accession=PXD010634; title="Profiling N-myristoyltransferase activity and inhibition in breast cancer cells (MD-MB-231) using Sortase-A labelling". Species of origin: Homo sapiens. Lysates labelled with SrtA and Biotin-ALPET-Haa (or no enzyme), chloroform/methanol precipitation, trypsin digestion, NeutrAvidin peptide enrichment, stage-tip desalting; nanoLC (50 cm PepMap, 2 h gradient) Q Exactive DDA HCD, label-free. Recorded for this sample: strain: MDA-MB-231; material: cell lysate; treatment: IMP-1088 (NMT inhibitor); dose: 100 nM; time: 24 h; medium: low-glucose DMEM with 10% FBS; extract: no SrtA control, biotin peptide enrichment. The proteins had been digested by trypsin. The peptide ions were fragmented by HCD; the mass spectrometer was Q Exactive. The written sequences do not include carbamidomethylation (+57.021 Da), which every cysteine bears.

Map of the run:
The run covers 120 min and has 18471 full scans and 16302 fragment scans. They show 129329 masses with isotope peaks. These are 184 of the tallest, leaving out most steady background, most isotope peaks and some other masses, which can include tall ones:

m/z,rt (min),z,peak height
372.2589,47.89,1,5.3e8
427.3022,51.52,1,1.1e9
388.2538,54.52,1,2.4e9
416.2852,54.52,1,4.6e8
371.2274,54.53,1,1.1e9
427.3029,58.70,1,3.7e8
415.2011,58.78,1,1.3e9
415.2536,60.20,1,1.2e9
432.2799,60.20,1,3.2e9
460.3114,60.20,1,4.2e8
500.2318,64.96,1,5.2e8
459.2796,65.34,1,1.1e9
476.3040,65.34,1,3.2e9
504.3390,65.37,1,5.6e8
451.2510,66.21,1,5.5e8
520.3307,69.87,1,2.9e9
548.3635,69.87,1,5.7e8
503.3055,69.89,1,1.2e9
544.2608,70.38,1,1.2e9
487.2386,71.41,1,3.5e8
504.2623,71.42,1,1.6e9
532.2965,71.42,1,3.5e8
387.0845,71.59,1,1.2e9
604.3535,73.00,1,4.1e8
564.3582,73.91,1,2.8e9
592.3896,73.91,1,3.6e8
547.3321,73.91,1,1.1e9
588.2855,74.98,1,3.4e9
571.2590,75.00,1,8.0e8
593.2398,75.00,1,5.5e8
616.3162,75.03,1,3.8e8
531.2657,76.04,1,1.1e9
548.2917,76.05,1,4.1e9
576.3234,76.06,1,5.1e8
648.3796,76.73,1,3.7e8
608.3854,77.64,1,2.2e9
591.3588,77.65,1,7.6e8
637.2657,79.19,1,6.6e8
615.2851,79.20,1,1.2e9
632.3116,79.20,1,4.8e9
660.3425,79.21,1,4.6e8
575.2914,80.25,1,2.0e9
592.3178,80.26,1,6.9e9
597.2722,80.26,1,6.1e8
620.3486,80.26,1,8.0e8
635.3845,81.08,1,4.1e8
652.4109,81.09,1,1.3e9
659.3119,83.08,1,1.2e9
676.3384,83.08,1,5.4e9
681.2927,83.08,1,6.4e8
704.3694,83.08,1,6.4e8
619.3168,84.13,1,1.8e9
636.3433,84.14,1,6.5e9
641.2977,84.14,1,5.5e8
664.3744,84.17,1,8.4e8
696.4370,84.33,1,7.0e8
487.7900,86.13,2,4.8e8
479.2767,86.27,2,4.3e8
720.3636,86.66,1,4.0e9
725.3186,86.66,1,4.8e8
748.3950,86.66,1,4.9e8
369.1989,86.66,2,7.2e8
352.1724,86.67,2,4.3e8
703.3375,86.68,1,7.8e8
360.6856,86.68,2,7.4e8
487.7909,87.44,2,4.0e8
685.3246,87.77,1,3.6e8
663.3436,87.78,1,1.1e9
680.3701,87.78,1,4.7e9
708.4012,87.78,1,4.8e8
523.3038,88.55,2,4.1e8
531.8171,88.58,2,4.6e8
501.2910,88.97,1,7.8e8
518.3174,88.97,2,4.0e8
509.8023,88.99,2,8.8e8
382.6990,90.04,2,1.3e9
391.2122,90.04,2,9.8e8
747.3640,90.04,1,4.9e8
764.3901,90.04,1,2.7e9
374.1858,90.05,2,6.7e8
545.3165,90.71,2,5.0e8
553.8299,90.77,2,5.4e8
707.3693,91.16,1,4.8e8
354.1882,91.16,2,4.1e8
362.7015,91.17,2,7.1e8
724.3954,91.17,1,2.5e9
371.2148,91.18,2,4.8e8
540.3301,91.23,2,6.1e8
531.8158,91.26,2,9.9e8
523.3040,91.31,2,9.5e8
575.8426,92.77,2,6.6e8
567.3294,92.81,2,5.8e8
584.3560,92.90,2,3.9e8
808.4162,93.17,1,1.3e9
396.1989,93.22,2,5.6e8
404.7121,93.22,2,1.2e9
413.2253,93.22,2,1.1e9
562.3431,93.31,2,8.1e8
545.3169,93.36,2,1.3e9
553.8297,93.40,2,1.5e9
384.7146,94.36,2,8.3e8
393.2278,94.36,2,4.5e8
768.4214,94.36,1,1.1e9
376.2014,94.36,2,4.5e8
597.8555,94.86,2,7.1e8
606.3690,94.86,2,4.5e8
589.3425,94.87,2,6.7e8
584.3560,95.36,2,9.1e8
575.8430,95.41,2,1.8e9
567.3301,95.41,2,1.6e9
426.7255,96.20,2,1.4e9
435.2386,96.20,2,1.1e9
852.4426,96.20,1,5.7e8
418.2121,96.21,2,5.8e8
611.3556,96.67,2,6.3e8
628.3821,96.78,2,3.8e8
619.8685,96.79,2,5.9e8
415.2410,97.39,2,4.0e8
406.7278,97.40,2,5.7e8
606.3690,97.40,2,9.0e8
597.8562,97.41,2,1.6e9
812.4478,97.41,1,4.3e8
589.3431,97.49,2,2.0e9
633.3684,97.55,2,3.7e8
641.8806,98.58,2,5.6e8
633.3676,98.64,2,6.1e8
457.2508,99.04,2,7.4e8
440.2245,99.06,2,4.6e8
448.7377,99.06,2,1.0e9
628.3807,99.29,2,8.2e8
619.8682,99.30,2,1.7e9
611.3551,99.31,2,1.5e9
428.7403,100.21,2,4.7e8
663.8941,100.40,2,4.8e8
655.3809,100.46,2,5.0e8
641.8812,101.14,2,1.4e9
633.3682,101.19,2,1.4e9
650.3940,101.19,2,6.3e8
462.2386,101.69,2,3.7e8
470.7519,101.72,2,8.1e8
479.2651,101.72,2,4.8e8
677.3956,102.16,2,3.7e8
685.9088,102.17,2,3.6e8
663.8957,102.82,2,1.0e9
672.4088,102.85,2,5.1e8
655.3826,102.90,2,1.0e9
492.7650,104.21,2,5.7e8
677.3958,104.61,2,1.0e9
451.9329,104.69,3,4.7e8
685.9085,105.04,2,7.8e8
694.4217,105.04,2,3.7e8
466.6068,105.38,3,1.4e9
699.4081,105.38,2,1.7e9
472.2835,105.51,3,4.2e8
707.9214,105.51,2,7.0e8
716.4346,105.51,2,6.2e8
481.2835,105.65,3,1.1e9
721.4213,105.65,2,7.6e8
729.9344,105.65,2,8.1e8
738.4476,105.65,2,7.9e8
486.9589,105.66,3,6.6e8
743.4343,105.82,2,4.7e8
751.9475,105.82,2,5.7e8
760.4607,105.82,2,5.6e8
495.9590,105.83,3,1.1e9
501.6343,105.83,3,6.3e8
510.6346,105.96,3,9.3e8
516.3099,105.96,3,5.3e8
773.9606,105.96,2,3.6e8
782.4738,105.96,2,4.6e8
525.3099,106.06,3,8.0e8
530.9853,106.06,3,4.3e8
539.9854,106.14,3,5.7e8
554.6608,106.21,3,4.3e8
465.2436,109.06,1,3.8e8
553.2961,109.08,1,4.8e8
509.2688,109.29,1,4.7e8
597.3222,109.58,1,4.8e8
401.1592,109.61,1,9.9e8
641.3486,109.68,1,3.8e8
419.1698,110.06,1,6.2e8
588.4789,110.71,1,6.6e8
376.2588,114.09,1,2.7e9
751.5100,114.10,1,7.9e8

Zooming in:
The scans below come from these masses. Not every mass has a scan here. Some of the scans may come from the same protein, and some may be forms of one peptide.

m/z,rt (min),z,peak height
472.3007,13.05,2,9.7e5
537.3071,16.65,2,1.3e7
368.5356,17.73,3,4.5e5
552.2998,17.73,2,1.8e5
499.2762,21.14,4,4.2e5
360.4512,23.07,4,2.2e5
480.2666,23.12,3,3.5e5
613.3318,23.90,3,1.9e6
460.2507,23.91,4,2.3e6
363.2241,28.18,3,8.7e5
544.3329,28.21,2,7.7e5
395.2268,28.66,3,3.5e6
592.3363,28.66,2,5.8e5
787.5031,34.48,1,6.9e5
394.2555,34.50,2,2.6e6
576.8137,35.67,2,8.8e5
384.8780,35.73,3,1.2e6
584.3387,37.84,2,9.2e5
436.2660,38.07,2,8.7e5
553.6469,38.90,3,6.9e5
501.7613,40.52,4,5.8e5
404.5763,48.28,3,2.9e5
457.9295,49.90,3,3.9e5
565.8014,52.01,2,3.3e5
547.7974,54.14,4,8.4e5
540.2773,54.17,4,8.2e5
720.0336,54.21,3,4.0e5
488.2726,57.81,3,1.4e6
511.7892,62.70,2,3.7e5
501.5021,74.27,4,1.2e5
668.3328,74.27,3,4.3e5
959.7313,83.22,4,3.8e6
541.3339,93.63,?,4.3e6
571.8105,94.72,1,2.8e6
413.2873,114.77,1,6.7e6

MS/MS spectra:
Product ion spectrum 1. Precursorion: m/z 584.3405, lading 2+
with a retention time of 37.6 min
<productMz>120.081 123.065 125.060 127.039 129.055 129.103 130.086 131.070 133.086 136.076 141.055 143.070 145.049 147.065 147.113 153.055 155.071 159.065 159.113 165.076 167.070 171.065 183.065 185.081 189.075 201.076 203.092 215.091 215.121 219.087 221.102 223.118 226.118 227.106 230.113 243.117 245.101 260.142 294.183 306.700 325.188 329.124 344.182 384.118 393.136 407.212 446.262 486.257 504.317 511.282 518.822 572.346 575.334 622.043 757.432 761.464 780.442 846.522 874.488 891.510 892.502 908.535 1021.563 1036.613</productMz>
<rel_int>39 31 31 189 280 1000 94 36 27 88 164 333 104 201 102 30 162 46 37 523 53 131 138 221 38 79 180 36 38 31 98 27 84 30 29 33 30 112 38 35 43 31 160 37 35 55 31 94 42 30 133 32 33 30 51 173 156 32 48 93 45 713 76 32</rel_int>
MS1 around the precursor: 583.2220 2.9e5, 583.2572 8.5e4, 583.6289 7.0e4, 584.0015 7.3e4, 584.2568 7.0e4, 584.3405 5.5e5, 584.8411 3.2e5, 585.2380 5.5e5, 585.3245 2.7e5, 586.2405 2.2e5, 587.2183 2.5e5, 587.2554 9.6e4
Best hit: MKFTRPLFK
Probability: 99%
Protein: Leukotriene A-4 hydrolase (LTA4H, P09960)
Annotation: y1 (147.113); y2 (294.183); y4 (504.317); y6 (761.464); y7 (908.535); y8 (1036.613); y8++ (518.822); b2 (260.142); b3 (407.212); b7 (874.488); b8 (1021.563); b8++ (511.282); y1-H2O (129.103); y1-NH3 (130.086); y7-NH3 (891.510); y7-NH3++ (446.262); b2-NH3 (243.117); precursor-H2O++ (575.334); F immonium (120.081)

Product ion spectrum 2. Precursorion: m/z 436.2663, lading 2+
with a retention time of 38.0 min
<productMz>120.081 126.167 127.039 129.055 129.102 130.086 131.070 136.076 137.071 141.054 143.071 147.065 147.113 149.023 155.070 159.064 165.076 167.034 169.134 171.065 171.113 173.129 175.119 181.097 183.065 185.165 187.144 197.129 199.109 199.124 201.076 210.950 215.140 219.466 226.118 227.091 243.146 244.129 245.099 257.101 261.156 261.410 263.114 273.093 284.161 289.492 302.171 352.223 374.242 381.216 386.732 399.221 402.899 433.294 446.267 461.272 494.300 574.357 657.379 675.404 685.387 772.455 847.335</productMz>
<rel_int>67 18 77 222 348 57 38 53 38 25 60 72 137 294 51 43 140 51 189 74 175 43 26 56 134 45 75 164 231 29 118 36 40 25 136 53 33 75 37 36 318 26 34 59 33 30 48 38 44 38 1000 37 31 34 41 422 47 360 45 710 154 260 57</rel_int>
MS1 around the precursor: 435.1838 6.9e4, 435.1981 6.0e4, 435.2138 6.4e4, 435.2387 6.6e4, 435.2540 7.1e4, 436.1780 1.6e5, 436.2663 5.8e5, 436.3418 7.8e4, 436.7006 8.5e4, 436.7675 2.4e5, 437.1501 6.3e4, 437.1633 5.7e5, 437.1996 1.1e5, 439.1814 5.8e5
Best hit: VPTISINK
Probability: 99%
Protein: Adenylyl cyclase-associated protein 1 (CAP1, Q01518) (or a close relative)
Annotation: y1 (147.113); y2 (261.156); y3 (374.242); y4 (461.272); y5 (574.357); y6 (675.404); y7 (772.455); y7++ (386.732); b2 (197.129); y1-H2O (129.102); y1-NH3 (130.086); y2-H2O (243.146); y2-NH3 (244.129); a2 (169.134); int(PT-CO) (171.113); int(PT-H2O) (181.097); int(TI-CO) (187.144); int(PT) (199.109); int(TI) (215.140); int(TIS-H2O) (284.161); int(TIS) (302.171); int(PTIS) (399.221)

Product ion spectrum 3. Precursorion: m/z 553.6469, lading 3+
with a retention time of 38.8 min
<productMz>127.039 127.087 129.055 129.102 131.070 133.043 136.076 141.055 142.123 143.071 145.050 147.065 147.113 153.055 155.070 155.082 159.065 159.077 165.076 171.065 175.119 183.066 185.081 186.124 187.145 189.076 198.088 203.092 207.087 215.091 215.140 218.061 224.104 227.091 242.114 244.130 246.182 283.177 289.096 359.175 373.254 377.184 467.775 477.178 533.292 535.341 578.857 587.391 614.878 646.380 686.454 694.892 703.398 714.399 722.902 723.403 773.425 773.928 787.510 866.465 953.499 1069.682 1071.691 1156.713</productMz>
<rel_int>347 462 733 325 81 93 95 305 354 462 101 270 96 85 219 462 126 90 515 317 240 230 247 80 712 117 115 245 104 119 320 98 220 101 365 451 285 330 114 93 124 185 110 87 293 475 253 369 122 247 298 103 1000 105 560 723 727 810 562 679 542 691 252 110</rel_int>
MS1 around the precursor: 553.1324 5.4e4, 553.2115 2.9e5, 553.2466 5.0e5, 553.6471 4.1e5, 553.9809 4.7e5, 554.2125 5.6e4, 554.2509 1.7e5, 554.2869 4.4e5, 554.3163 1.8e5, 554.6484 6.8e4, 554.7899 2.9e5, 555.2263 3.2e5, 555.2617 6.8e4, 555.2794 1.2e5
Best hit: ITGCASPGKTVTIVVR
Probability: 99%
Protein: T-complex protein 1 subunit delta (CCT4, P50991)
Annotation: y1 (175.119); y3 (373.254); y5 (587.391); y6 (686.454); y7 (787.510); y10 (1069.682); y10++ (535.341); y11 (1156.713); y11++ (578.857); y14++ (722.902); y15++ (773.425); b2 (215.140); y14-NH3++ (714.399); a2 (187.145); int(PGK) (283.177); int(GCA) (289.096); C(cam) immonium (133.043); y14++ isotope (723.403); y15++ isotope (773.928)
Likely also present: GPSYGLSAEVK, 2+, precursor 554.29. Ions: y1 (147.113); b2 (155.082); b3 (242.114); y2 (246.182); y5 (533.292); y6 (646.380); y7 (703.398); y8 (866.465); y9 (953.499)

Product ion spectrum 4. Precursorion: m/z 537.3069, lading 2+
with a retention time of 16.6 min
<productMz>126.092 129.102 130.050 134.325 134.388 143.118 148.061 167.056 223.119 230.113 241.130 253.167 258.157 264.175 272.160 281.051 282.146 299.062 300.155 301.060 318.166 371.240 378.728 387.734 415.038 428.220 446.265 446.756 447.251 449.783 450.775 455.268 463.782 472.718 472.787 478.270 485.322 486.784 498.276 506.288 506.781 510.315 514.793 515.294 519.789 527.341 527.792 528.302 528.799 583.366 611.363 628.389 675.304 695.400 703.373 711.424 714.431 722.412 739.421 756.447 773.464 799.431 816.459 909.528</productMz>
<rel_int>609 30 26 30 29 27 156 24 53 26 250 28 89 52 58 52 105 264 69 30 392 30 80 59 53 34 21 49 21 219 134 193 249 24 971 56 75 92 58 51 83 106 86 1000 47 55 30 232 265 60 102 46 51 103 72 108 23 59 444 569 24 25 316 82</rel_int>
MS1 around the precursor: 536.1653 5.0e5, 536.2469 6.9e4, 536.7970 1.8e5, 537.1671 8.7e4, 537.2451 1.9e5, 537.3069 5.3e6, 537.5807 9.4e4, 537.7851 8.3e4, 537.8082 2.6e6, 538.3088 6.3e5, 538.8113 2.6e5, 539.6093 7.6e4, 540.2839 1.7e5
Best hit: RTEKSPSLR
Probability: 60%
Other candidates: TREKSPSLR (5%)
Two adjacent residues could be the other way round.
Protein: Lysine-rich nucleolar protein 1 (KNOP1, Q1ED39), if the peptide is right
Annotation (best match): y7 (816.459); b2 (258.157); b4 (515.294); y4-NH3 (455.268); y7-NH3 (799.431); b2-NH3 (241.130); b4-NH3 (498.276); precursor-H2O++ (528.302); precursor-NH3++ (528.799)

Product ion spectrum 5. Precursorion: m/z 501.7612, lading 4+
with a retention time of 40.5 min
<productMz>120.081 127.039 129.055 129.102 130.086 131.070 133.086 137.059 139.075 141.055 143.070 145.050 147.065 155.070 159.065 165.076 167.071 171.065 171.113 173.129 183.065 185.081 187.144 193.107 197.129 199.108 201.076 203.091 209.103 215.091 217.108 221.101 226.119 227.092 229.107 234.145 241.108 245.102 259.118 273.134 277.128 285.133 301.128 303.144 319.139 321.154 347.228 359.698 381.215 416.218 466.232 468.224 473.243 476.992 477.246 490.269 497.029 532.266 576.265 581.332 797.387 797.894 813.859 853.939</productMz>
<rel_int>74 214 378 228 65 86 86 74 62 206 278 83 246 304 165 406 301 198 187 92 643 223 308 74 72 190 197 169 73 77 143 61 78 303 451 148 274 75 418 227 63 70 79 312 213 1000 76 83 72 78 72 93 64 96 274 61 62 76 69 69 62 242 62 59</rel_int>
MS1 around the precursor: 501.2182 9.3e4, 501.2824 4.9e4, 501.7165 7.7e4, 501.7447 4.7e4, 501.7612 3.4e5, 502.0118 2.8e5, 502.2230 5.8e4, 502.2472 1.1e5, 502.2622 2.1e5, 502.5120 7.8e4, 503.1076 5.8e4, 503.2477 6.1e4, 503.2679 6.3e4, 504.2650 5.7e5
Best hit: VPTISINKTDGCHAYLSK
Probability: 90%
Protein: Adenylyl cyclase-associated protein 1 (CAP1, Q01518)
Annotation: y2 (234.145); y3 (347.228); y5 (581.332); y6++ (359.698); y8++ (468.224); y10++ (576.265); y14++ (797.387); y15++ (853.939); y17++++ (476.992); b2 (197.129); y1-H2O (129.102); y1-NH3 (130.086)

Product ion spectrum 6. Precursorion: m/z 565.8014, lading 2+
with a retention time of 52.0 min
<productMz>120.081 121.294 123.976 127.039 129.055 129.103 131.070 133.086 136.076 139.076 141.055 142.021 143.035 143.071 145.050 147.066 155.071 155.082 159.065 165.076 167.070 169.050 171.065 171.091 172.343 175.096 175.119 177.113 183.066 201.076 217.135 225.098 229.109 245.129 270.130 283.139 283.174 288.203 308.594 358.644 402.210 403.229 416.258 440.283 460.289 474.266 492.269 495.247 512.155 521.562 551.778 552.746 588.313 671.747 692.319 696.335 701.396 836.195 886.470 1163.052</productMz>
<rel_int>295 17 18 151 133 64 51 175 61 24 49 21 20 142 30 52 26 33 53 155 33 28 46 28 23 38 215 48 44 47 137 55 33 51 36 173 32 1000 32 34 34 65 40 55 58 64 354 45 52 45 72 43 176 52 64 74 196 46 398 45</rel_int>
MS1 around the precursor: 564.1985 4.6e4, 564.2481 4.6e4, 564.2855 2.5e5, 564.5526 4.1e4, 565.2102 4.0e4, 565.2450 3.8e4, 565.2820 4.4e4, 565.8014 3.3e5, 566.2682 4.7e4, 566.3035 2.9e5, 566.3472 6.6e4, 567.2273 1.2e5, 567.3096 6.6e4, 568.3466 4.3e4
Best hit: FPGQLNADLR
Probability: 99%
Protein: Tubulin beta chain (TUBB, P07437) (or a close relative)
Annotation: y1 (175.119); y2 (288.203); y3 (403.229); y4 (474.266); y5 (588.313); y6 (701.396); y8 (886.470); y9++ (492.269); b2 (245.129); a2 (217.135); int(PG) (155.082); int(PGQ) (283.139); F immonium (120.081)

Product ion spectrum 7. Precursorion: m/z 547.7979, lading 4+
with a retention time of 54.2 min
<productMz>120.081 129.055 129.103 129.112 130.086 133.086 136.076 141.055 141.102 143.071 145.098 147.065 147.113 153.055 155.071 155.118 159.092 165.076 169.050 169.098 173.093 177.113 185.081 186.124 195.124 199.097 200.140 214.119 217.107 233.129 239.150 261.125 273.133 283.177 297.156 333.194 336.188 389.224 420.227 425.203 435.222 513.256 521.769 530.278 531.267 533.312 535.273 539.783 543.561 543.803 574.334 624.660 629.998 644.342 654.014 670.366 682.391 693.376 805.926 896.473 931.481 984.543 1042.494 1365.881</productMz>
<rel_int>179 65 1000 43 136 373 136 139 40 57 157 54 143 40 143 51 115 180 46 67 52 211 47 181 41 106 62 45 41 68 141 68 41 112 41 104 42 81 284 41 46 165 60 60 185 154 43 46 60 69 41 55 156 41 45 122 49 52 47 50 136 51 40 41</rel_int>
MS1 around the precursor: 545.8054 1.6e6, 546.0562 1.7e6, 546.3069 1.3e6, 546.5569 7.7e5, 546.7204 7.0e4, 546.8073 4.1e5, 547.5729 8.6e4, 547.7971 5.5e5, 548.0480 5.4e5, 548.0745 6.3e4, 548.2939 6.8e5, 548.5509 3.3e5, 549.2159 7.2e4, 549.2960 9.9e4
Best hit: KTAPYKNVNIQNFHISWK
Probability: 99%
Protein: Alpha-actinin-1 (ACTN1, P12814)
Annotation: y1 (147.113); y2 (333.194); y3 (420.227); y4 (533.312); y5 (670.366); y7 (931.481); y8++ (530.278); y11++ (693.376); y15+++ (629.998); y1-H2O (129.103); y1-NH3 (130.086); y8-NH3 (1042.494); y8-NH3++ (521.769); y13-NH3++ (805.926); b3-H2O (283.177); int(PYK) (389.224); F immonium (120.081); Y immonium (136.076); W immonium (159.092)

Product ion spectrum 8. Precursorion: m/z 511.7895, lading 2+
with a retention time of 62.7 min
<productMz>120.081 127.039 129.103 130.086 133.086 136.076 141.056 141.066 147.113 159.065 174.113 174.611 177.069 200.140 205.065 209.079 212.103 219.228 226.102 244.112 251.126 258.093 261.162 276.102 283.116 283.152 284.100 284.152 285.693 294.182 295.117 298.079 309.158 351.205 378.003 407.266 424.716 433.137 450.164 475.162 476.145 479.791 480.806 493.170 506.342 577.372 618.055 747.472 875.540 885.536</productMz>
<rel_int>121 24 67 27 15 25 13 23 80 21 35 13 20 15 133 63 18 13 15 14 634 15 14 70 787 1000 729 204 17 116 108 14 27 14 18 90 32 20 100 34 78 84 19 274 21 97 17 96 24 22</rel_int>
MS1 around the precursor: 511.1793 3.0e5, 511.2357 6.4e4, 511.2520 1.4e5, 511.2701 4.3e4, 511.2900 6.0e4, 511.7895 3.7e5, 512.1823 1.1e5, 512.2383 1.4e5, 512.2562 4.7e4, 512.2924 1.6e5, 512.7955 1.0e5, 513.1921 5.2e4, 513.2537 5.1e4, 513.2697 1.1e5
Best hit: M[Oxidation]GAGIAVLFK
Probability: 99%
Protein: ADP-ribose glycohydrolase OARD1 (OARD1, Q9Y530)
Annotation: y1 (147.113); y2 (294.182); y3 (407.266); y5 (577.372); y7 (747.472); y9 (875.540); b2 (205.065); b3 (276.102); y1-H2O (129.103); y1-NH3 (130.086); b2-CH4SO (141.066); b3-CH4SO (212.103); b3-H2O (258.093); a2 (177.069); precursor-CH4SO++ (479.791); F immonium (120.081)

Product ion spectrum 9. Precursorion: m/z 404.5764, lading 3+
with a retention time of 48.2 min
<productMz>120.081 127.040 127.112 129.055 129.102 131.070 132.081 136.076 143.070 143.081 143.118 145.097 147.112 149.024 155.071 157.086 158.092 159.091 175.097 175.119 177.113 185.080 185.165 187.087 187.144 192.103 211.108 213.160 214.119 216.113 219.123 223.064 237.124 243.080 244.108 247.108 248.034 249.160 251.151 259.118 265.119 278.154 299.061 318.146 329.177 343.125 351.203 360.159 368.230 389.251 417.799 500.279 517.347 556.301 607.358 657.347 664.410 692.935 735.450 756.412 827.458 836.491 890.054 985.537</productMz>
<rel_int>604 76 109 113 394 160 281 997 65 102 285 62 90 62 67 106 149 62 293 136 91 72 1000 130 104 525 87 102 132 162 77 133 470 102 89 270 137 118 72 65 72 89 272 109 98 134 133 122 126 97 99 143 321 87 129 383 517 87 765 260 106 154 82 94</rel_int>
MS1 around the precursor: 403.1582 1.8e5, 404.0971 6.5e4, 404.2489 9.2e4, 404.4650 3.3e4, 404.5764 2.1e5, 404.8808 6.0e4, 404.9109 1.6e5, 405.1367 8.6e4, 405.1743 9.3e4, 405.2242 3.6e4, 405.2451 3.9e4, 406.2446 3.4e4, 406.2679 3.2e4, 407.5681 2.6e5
Best hit: VIYTAFTLRK
Probability: 99%
Protein: Pseudouridylate synthase PUS7L (PUS7L, Q9H0K6)
Annotation: y1 (147.112); y4 (517.347); y5 (664.410); y6 (735.450); y6++ (368.230); y7 (836.491); y8++ (500.279); b2 (213.160); y1-H2O (129.102); a2 (185.165); F immonium (120.081); Y immonium (136.076)

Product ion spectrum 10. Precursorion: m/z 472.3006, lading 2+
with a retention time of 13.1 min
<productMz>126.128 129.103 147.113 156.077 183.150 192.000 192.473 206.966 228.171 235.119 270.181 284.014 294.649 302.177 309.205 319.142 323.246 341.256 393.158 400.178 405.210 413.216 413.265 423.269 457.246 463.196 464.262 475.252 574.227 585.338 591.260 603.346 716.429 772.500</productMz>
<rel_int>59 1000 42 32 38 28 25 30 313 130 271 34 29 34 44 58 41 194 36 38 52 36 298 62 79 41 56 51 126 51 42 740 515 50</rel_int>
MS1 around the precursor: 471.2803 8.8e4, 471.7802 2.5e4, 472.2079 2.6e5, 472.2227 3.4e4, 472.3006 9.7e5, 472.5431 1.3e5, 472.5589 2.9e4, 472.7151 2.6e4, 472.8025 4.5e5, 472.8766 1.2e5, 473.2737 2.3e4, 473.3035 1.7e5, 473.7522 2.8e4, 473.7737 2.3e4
Best hit: VKLPSGSKK
Probability: 60%
Annotation: y1 (147.113); y6 (603.346); y6++ (302.177); y7 (716.429); b2 (228.171); b3 (341.256); y1-H2O (129.103); y6-H2O (585.338); b3-H2O (323.246)

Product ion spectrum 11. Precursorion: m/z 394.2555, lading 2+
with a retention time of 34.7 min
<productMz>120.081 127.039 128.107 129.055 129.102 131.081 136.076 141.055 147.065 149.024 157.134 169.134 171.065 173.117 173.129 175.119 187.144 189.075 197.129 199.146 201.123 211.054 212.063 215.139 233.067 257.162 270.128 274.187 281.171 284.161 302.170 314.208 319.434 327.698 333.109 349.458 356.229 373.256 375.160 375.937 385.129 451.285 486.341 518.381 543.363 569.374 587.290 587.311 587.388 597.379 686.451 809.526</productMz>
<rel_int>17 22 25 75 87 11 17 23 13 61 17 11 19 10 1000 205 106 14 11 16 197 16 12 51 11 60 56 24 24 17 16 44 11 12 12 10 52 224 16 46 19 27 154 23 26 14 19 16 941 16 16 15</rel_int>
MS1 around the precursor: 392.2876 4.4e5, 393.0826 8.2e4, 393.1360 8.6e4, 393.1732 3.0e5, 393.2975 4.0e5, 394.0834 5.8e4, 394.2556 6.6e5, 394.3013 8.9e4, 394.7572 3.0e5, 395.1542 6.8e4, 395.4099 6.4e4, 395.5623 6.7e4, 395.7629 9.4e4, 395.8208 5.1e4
Relative to scan 3, this peptide measures about 871.42 Da lighter. Shared peaks include that scan's y1, y3, y5 and y6.
Best hit: TVTIVVR
Probability: 99%
Protein: T-complex protein 1 subunit delta (CCT4, P50991)
Annotation: y1 (175.119); y2 (274.187); y3 (373.256); y4 (486.341); y5 (587.388); y6 (686.451); b2 (201.123); b3 (302.170); y2-NH3 (257.162); y3-NH3 (356.229); y5-H2O (569.374); b3-H2O (284.161); a2 (173.129); int(TI-CO) (187.144); int(TI-H2O) (197.129); int(VV) (199.146); int(TI) (215.139); int(VTI) (314.208)

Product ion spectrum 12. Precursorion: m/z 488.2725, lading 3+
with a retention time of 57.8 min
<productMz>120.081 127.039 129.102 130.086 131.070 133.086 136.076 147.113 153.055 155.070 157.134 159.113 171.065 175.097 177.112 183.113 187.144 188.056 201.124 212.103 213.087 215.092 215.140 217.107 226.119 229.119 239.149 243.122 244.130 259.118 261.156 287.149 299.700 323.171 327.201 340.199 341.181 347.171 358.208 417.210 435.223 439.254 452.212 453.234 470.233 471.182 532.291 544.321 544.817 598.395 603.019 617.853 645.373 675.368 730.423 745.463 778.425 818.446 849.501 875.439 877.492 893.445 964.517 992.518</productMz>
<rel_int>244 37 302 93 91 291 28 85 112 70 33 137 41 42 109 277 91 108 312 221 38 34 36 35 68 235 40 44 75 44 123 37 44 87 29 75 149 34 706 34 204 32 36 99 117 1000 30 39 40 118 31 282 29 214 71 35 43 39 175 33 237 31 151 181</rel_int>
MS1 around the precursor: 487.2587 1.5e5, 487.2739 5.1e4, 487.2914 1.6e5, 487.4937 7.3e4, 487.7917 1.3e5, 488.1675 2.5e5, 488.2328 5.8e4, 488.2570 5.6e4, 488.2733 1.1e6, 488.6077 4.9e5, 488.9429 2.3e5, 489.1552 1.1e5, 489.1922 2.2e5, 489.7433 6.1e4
Best hit: LDFLRPYTVPNK
Probability: 99%
Protein: Proteasome subunit beta type-7 (PSMB7, Q99436)
Annotation: y1 (147.113); y2 (261.156); y3 (358.208); y7 (818.446); y9++ (544.321); y10++ (617.853); y11++ (675.368); b2 (229.119); b5 (645.373); y1-H2O (129.102); y1-NH3 (130.086); y2-NH3 (244.130); y3-H2O (340.199); y3-NH3 (341.181); a2 (201.124); int(DFLR) (532.291); F immonium (120.081); Y immonium (136.076)

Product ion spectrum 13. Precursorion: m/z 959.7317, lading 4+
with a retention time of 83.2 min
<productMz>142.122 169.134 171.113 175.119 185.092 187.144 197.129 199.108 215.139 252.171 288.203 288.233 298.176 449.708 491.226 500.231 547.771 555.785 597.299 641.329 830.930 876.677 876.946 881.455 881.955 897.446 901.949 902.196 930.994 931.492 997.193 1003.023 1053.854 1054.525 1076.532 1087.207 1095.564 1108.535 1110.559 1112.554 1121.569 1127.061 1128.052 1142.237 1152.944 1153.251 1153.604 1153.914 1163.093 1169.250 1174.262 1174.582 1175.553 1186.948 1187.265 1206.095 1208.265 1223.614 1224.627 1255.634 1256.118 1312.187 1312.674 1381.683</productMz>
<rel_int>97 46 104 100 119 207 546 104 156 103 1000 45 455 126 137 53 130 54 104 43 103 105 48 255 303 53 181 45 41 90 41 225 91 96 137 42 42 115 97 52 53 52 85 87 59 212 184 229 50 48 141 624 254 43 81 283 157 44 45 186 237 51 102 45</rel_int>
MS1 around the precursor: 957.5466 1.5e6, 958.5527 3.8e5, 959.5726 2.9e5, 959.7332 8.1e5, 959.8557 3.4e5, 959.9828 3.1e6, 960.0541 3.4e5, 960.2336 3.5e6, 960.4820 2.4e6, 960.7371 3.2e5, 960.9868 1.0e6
Best hit: LTTPTYGDLNHLVSATM[Oxidation]SGVTTCLRFPGQLNADLR
Probability: 90%
Protein: Tubulin beta chain (TUBB, P07437) (or a close relative)
Annotation: y1 (175.119); y2 (288.203); y14++ (830.930); y15++ (881.455); y16++ (930.994); y18++ (1003.023); y20++ (1127.061); y22++ (1206.095); y23++ (1255.634); y24++ (1312.187); y29+++ (1053.854); y32+++ (1174.262); b2 (215.139); b10 (1076.532); b31+++ (1121.569); b2-H2O (197.129); b3-H2O (298.176); a2 (187.144); int(TP-CO) (171.113); int(TP) (199.108); y15++ isotope (881.955); y16++ isotope (931.492)

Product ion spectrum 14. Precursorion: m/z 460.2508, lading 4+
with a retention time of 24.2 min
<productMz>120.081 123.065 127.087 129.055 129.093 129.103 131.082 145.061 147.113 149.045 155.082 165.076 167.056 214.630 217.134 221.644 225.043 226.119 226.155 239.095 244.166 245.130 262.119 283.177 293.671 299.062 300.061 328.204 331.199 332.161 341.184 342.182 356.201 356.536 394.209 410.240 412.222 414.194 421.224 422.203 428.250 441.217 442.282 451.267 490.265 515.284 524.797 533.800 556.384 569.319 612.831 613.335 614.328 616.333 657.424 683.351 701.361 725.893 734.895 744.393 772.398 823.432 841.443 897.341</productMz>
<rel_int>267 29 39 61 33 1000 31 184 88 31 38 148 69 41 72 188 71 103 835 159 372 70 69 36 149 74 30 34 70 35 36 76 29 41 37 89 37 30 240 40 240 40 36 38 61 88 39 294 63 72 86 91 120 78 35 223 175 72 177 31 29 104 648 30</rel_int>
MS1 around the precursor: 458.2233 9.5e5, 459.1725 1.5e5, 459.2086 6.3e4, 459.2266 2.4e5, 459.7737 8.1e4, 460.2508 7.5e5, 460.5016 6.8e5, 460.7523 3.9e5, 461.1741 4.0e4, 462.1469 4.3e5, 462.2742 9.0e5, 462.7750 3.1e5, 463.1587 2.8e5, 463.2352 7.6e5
Best hit: SGPKPFSAPKPQTSPSPK
Probability: 99%
Protein: Adenylyl cyclase-associated protein 1 (CAP1, Q01518)
Annotation: y1 (147.113); y2 (244.166); y3 (331.199); y4 (428.250); y4++ (214.630); y5 (515.284); y6 (616.333); y7 (744.393); y8 (841.443); y8++ (421.224); y10++ (533.800); y10+++ (356.201); y11++ (569.319); y12++ (612.831); y14++ (734.895); y14+++ (490.265); b2 (145.061); b6 (614.328); b7 (701.361); b8 (772.398); y1-H2O (129.103); y2-H2O (226.155); y4-H2O (410.240); y8-H2O (823.432); y8-H2O++ (412.222); y10-H2O++ (524.797); y14-H2O++ (725.893); b7-H2O (683.351); b7-H2O++ (342.182); precursor+++ (613.335); int(GP-CO) (127.087); int(GP) (155.082); int(PF-CO) (217.134); int(PQ) (226.119); int(PF) (245.130); int(GPK) (283.177); int(PFS) (332.161); int(PKPQ) (451.267); F immonium (120.081)

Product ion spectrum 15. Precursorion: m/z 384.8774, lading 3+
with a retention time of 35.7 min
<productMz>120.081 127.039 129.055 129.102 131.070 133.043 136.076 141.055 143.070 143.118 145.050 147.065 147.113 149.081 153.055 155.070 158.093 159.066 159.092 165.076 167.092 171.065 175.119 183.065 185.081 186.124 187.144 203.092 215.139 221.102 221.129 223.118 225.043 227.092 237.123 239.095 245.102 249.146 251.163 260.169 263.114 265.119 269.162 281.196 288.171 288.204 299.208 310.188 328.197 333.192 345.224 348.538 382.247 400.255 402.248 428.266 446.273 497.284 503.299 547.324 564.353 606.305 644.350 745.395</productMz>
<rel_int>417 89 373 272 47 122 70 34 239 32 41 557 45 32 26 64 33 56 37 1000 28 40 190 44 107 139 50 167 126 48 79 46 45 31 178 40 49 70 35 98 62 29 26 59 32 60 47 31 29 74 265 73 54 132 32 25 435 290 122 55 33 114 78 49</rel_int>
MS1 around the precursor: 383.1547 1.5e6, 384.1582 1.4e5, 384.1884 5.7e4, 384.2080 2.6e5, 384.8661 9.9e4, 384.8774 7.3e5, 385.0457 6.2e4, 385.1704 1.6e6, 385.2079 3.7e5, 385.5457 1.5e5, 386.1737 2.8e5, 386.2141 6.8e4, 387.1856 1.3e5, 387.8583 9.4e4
Best hit: GKITFCTGIR
Probability: 99%
Protein: 26S proteasome non-ATPase regulatory subunit 4 (PSMD4, P55036)
Annotation: y1 (175.119); y2 (288.204); y3 (345.224); y4 (446.273); y5 (606.305); b2 (186.124); b3 (299.208); b4 (400.255); b5 (547.324); y1-NH3 (158.093); y3-NH3 (328.197); y4-H2O (428.266); b3-H2O (281.196); b4-H2O (382.247); F immonium (120.081); C(cam) immonium (133.043)

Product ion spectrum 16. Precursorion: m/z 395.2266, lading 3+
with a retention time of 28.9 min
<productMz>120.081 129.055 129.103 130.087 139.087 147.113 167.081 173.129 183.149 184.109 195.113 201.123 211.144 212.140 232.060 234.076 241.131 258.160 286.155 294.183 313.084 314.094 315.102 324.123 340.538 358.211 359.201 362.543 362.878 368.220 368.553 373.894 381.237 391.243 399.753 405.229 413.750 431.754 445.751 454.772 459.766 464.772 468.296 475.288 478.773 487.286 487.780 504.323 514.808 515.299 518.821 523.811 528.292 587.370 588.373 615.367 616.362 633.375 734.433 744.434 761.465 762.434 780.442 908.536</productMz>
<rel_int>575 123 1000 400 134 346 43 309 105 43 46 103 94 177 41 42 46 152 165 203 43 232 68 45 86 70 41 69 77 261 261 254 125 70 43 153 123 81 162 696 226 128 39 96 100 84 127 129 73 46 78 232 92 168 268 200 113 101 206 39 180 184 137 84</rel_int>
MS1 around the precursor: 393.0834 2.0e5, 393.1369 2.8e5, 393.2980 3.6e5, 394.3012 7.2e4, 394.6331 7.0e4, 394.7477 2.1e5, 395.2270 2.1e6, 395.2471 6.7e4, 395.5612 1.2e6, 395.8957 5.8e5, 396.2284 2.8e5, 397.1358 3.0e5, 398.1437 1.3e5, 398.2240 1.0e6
Relative to scan 1, this peptide measures about 15.99 Da heavier. Recurring here: that scan's y1, y2, y4, y6, y7 and y8++.
Best hit: M[Oxidation]KFTRPLFK
Probability: 99%
Protein: Leukotriene A-4 hydrolase (LTA4H, P09960)
Annotation: y1 (147.113); y2 (294.183); y4 (504.323); y6 (761.465); y6++ (381.237); y7 (908.536); y7++ (454.772); y8++ (518.821); b7++ (445.751); y1-H2O (129.103); y1-NH3 (130.087); y4-NH3 (487.286); y6-NH3 (744.434); b2-CH4SO (212.140); b5-CH4SO (616.362); precursor-CH4SO+++ (373.894); int(PLF) (358.211); int(TRPL) (468.296); F immonium (120.081)

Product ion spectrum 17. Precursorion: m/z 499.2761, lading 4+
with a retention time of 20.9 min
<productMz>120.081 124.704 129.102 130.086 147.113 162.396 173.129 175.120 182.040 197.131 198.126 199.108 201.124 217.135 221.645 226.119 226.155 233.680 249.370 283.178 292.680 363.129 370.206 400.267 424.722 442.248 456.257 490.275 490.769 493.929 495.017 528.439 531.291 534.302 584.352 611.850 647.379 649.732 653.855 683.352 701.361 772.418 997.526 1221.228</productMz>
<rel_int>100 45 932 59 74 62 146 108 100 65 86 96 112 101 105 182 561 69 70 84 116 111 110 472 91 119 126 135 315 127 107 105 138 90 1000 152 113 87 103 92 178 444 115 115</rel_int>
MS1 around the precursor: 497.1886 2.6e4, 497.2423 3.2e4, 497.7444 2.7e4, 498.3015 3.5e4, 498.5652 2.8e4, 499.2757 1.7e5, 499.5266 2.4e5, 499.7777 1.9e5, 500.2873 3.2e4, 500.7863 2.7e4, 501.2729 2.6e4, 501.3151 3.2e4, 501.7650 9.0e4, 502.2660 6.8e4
Relative to scan 14, this peptide measures about 156.10 Da heavier. Recurring here: that scan's b7. Shifted by that mass, divided by the ion's charge: that scan's y2 to 400.267 (y3 here), y4 to 584.352 (y5 here), y4++ to 292.680 (y5++ here), y6 to 772.418 (y7 here), y8 to 997.526 (y9 here).
Best hit: SGPKPFSAPKPQTSPSPKR
Probability: 90%
Protein: Adenylyl cyclase-associated protein 1 (CAP1, Q01518)
Annotation: y1 (175.120); y3 (400.267); y5 (584.352); y5++ (292.680); y7 (772.418); y9 (997.526); y11++ (611.850); y12++ (647.379); b4 (370.206); b7 (701.361); b7-H2O (683.352); b10-H2O++ (490.275); b10-NH3++ (490.769); b13-NH3++ (653.855); precursor-NH3++++ (495.017); int(PQ-CO) (198.126); int(PQ) (226.119); int(PK) (226.155); int(GPK) (283.178); F immonium (120.081)

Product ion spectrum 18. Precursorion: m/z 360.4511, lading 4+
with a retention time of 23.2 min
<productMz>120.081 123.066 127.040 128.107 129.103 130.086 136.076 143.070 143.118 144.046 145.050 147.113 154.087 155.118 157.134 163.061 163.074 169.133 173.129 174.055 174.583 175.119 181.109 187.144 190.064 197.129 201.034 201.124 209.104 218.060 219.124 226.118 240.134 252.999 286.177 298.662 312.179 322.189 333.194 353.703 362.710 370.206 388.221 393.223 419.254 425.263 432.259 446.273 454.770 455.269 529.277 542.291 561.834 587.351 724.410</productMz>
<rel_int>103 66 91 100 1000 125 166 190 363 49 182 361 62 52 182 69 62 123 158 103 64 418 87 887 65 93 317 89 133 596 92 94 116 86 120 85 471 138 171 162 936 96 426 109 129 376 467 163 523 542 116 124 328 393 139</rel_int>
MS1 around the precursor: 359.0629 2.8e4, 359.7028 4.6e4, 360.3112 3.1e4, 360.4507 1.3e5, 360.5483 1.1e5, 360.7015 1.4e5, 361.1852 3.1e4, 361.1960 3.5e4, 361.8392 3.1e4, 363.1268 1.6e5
Best hit: GCVTIAIHAKPGSK
Probability: 99%
Protein: UPF0235 protein C15orf40 (C15orf40, Q8WUR7)
Annotation: y1 (147.113); y4 (388.221); y6 (587.351); y7 (724.410); y7++ (362.710); y8++ (419.254); y9++ (454.770); y11++ (561.834); b2 (218.060); y1-H2O (129.103); y1-NH3 (130.086); y4-H2O (370.206); y7-H2O++ (353.703); a2 (190.064); int(TIA) (286.177); int(AIH) (322.189); int(AIHA) (393.223); y9++ isotope (455.269)

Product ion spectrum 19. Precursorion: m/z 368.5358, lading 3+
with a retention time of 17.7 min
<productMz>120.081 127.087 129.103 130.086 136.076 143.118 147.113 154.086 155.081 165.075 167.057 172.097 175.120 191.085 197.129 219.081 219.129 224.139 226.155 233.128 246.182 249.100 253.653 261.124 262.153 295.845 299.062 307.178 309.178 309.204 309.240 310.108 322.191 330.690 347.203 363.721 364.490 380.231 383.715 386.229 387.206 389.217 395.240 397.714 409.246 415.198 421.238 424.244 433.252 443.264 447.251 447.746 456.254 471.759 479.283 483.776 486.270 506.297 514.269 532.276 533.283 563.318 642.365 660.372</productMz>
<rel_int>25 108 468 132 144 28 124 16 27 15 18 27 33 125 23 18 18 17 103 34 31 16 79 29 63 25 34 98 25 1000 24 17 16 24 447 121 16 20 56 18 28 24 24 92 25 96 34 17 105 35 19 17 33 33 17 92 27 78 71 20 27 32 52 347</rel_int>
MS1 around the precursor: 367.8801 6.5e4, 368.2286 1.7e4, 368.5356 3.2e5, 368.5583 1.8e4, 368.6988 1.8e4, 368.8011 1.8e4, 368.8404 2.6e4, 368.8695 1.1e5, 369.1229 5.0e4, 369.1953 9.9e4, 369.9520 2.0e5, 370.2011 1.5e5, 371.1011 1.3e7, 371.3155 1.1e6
Best hit: M[Oxidation]APKPGPYVK
Probability: 99%
Protein: Adenylyl cyclase-associated protein 1 (CAP1, Q01518)
Annotation: y1 (147.113); y2 (246.182); y3 (409.246); y4 (506.297); y4++ (253.653); y5 (563.318); y6 (660.372); y6++ (330.690); y8++ (443.264); y8+++ (295.845); b2 (219.081); y1-H2O (129.103); y1-NH3 (130.086); b2-CH4SO (155.081); b4-CH4SO (380.231); a2 (191.085); precursor-CH4SO+++ (347.203); int(PGPY) (415.198); int(PGPYV) (514.269); Y immonium (136.076)

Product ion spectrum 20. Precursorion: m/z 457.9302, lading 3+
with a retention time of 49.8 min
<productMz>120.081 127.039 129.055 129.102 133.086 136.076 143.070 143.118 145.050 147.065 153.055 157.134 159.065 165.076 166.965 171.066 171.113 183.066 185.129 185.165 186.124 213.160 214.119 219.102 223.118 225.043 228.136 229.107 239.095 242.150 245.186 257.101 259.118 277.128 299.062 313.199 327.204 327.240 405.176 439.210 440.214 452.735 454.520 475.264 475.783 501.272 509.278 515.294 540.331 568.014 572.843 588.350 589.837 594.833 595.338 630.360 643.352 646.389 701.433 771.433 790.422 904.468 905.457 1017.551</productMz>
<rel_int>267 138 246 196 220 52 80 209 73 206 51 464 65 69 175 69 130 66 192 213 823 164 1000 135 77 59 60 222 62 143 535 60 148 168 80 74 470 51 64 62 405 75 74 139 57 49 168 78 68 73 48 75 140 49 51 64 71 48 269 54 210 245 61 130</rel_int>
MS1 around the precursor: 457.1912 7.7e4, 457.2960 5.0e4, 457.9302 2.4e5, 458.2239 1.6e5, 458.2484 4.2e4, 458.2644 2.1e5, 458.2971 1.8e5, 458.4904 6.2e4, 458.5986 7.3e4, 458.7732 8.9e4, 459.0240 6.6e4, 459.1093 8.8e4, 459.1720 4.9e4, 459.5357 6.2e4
Best hit: LAGIINFQRPKD
Probability: 99%
Protein: 26S proteasome non-ATPase regulatory subunit 12 (PSMD12, O00232)
Annotation: y4 (515.294); y5 (643.352); y6 (790.422); y7 (904.468); y7++ (452.735); y8 (1017.551); y8++ (509.278); b2 (185.129); b3 (242.150); a2 (157.134); F immonium (120.081)

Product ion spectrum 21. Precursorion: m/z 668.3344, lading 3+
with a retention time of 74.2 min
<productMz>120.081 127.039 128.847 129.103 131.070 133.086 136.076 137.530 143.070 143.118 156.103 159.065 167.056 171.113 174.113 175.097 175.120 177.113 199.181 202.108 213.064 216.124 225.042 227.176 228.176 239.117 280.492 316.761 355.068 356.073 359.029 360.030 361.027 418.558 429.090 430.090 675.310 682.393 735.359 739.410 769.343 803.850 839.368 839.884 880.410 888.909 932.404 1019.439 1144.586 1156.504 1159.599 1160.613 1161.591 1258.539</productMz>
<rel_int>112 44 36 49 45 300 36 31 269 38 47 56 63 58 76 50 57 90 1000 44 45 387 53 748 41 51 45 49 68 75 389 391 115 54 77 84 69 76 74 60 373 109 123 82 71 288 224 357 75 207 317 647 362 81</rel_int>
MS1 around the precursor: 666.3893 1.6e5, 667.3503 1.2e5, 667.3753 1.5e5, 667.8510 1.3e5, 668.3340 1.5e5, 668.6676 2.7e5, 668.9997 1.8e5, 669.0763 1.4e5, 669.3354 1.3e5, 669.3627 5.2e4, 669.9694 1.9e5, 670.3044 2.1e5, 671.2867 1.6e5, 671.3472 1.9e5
Best hit: LLVATTFTHSYPFCW[Trp->Kynurenin]R
Probability: 85%
Protein: Isoleucine--tRNA ligase, cytoplasmic (IARS1, P41252)
Annotation: y1 (175.120); y5 (769.343); y6 (932.404); y7 (1019.439); y8 (1156.504); y12++ (803.850); y13++ (839.368); y14++ (888.909); b2 (227.176); y14-NH3++ (880.410); a2 (199.181); int(VA-CO) (143.118); int(VA) (171.113); F immonium (120.081); Y immonium (136.076)

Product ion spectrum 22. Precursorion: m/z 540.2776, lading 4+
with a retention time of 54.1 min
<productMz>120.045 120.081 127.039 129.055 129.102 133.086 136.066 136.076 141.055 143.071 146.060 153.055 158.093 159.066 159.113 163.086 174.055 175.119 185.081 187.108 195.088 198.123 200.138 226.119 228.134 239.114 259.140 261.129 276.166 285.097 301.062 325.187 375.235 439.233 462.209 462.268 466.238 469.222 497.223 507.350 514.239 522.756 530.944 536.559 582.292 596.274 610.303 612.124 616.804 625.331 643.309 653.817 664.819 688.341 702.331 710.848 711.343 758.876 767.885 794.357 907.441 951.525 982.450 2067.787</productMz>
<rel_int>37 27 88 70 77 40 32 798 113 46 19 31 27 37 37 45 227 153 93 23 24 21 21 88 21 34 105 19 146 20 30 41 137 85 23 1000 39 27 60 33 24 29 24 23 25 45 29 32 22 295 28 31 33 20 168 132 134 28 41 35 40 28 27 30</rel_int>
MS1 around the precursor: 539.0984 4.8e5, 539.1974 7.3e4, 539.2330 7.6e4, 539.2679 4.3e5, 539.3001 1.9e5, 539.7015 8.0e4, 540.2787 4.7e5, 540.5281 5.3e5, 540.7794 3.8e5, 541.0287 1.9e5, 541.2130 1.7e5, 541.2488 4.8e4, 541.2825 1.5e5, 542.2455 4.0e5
Best hit: W[Trp->Kynurenin]SVHIAM[Oxidation]HPQVNIYSVTR
Probability: 85%
Protein: Fascin (FSCN1, Q16658)
Annotation: y1 (175.119); y2 (276.166); y3 (375.235); y4 (462.268); y5 (625.331); y8 (951.525); b4 (514.239); b8 (982.450); b11++ (653.817); b12++ (710.848); y1-NH3 (158.093); y2-NH3 (259.140); b12-NH3++ (702.331); b13-NH3++ (758.876); a1 (163.086); int(SV-CO) (159.113); int(SV) (187.108); int(PQ-CO) (198.123); int(QV-CO) (200.138); int(PQ) (226.119); int(QV) (228.134); int(PQV) (325.187); int(PQVN) (439.233); int(HIAM[Oxidation]) (469.222); Y immonium (136.076); b12++ isotope (711.343)

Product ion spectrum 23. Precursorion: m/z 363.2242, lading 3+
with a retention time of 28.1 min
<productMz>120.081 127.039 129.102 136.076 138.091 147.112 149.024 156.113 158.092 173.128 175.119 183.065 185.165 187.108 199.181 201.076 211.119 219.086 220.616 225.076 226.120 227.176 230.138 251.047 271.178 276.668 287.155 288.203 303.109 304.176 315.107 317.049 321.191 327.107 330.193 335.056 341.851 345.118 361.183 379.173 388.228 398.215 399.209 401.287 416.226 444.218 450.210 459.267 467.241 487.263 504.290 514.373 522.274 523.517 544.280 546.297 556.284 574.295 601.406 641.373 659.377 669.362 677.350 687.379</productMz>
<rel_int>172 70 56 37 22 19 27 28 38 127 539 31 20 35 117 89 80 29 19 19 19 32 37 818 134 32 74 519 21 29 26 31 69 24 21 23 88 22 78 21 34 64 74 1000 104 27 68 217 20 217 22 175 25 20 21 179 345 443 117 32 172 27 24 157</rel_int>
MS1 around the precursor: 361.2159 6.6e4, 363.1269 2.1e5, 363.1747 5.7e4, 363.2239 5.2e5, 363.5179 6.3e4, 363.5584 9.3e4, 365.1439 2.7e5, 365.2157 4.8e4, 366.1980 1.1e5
Best hit: ARTSASIILR
Probability: 99%
Protein: T-complex protein 1 subunit alpha (TCP1, P17987)
Annotation: y1 (175.119); y2 (288.203); y3 (401.287); y4 (514.373); y5 (601.406); b4 (416.226); b5 (487.263); b6 (574.295); b7 (687.379); y1-NH3 (158.092); y2-NH3 (271.178); b2-NH3 (211.119); b4-H2O (398.215); b6-H2O (556.284); b7-H2O (669.362); a4 (388.228); a5 (459.267); a6 (546.297); int(II-CO) (199.181); int(II) (227.176)

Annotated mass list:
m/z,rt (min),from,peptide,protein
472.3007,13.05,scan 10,VKLPSGSKK (uncertain),-
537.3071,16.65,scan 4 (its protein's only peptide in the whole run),RTEKSPSLR (uncertain),"KNOP1, if the peptide is right (rests on one peptide)"
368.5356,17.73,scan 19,M[Oxidation]APKPGPYVK,CAP1
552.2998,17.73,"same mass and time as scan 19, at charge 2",M[Oxidation]APKPGPYVK,CAP1
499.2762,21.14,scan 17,SGPKPFSAPKPQTSPSPKR,CAP1
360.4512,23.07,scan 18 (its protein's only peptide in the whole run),GCVTIAIHAKPGSK,C15orf40 (rests on one peptide)
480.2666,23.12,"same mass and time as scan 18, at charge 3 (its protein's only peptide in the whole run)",GCVTIAIHAKPGSK,C15orf40 (rests on one peptide)
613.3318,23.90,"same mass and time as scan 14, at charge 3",SGPKPFSAPKPQTSPSPK,CAP1
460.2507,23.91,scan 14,SGPKPFSAPKPQTSPSPK,CAP1
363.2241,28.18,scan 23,ARTSASIILR,TCP1
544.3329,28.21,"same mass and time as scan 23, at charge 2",ARTSASIILR,TCP1
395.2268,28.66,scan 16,M[Oxidation]KFTRPLFK,LTA4H
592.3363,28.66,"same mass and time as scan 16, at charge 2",M[Oxidation]KFTRPLFK,LTA4H
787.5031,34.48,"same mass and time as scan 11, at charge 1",TVTIVVR,CCT4
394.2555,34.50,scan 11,TVTIVVR,CCT4
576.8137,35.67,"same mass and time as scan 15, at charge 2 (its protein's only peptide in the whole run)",GKITFCTGIR,PSMD4 (rests on one peptide)
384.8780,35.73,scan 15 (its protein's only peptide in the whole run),GKITFCTGIR,PSMD4 (rests on one peptide)
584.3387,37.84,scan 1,MKFTRPLFK,LTA4H
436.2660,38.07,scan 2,VPTISINK,CAP1 (or a close relative)
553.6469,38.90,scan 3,ITGCASPGKTVTIVVR,CCT4
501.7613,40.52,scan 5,VPTISINKTDGCHAYLSK,CAP1
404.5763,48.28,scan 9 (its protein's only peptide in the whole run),VIYTAFTLRK,PUS7L (rests on one peptide)
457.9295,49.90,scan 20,LAGIINFQRPKD,PSMD12
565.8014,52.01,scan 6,FPGQLNADLR,TUBB (or a close relative)
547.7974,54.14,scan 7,KTAPYKNVNIQNFHISWK,ACTN1
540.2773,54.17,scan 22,W[Trp->Kynurenin]SVHIAM[Oxidation]HPQVNIYSVTR,FSCN1
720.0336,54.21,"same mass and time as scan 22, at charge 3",W[Trp->Kynurenin]SVHIAM[Oxidation]HPQVNIYSVTR,FSCN1
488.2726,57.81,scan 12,LDFLRPYTVPNK,PSMB7
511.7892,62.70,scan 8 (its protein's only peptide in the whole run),M[Oxidation]GAGIAVLFK,OARD1 (rests on one peptide)
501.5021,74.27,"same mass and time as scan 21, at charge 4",LLVATTFTHSYPFCW[Trp->Kynurenin]R,IARS1
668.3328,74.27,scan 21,LLVATTFTHSYPFCW[Trp->Kynurenin]R,IARS1
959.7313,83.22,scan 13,LTTPTYGDLNHLVSATM[Oxidation]SGVTTCLRFPGQLNADLR,TUBB (or a close relative)
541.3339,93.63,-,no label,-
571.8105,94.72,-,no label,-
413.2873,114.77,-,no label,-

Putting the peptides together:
- Scans 2, 5, 14, 17 and 19: 5 peptides of Adenylyl cyclase-associated protein 1 (CAP1, Q01518). These scans cover residues 146-155, 295-313 and 405-422 of its 475 residues. 1 of the peptides could also come from a close relative.
- Scans 3 and 11: 2 peptides of T-complex protein 1 subunit delta (CCT4, P50991). These scans cover residues 376-391 of its 539 residues.
- Scans 6 and 13: 2 peptides of Tubulin beta chain (TUBB, P07437). These scans cover residues 217-251 of its 444 residues. Each could also come from a close relative.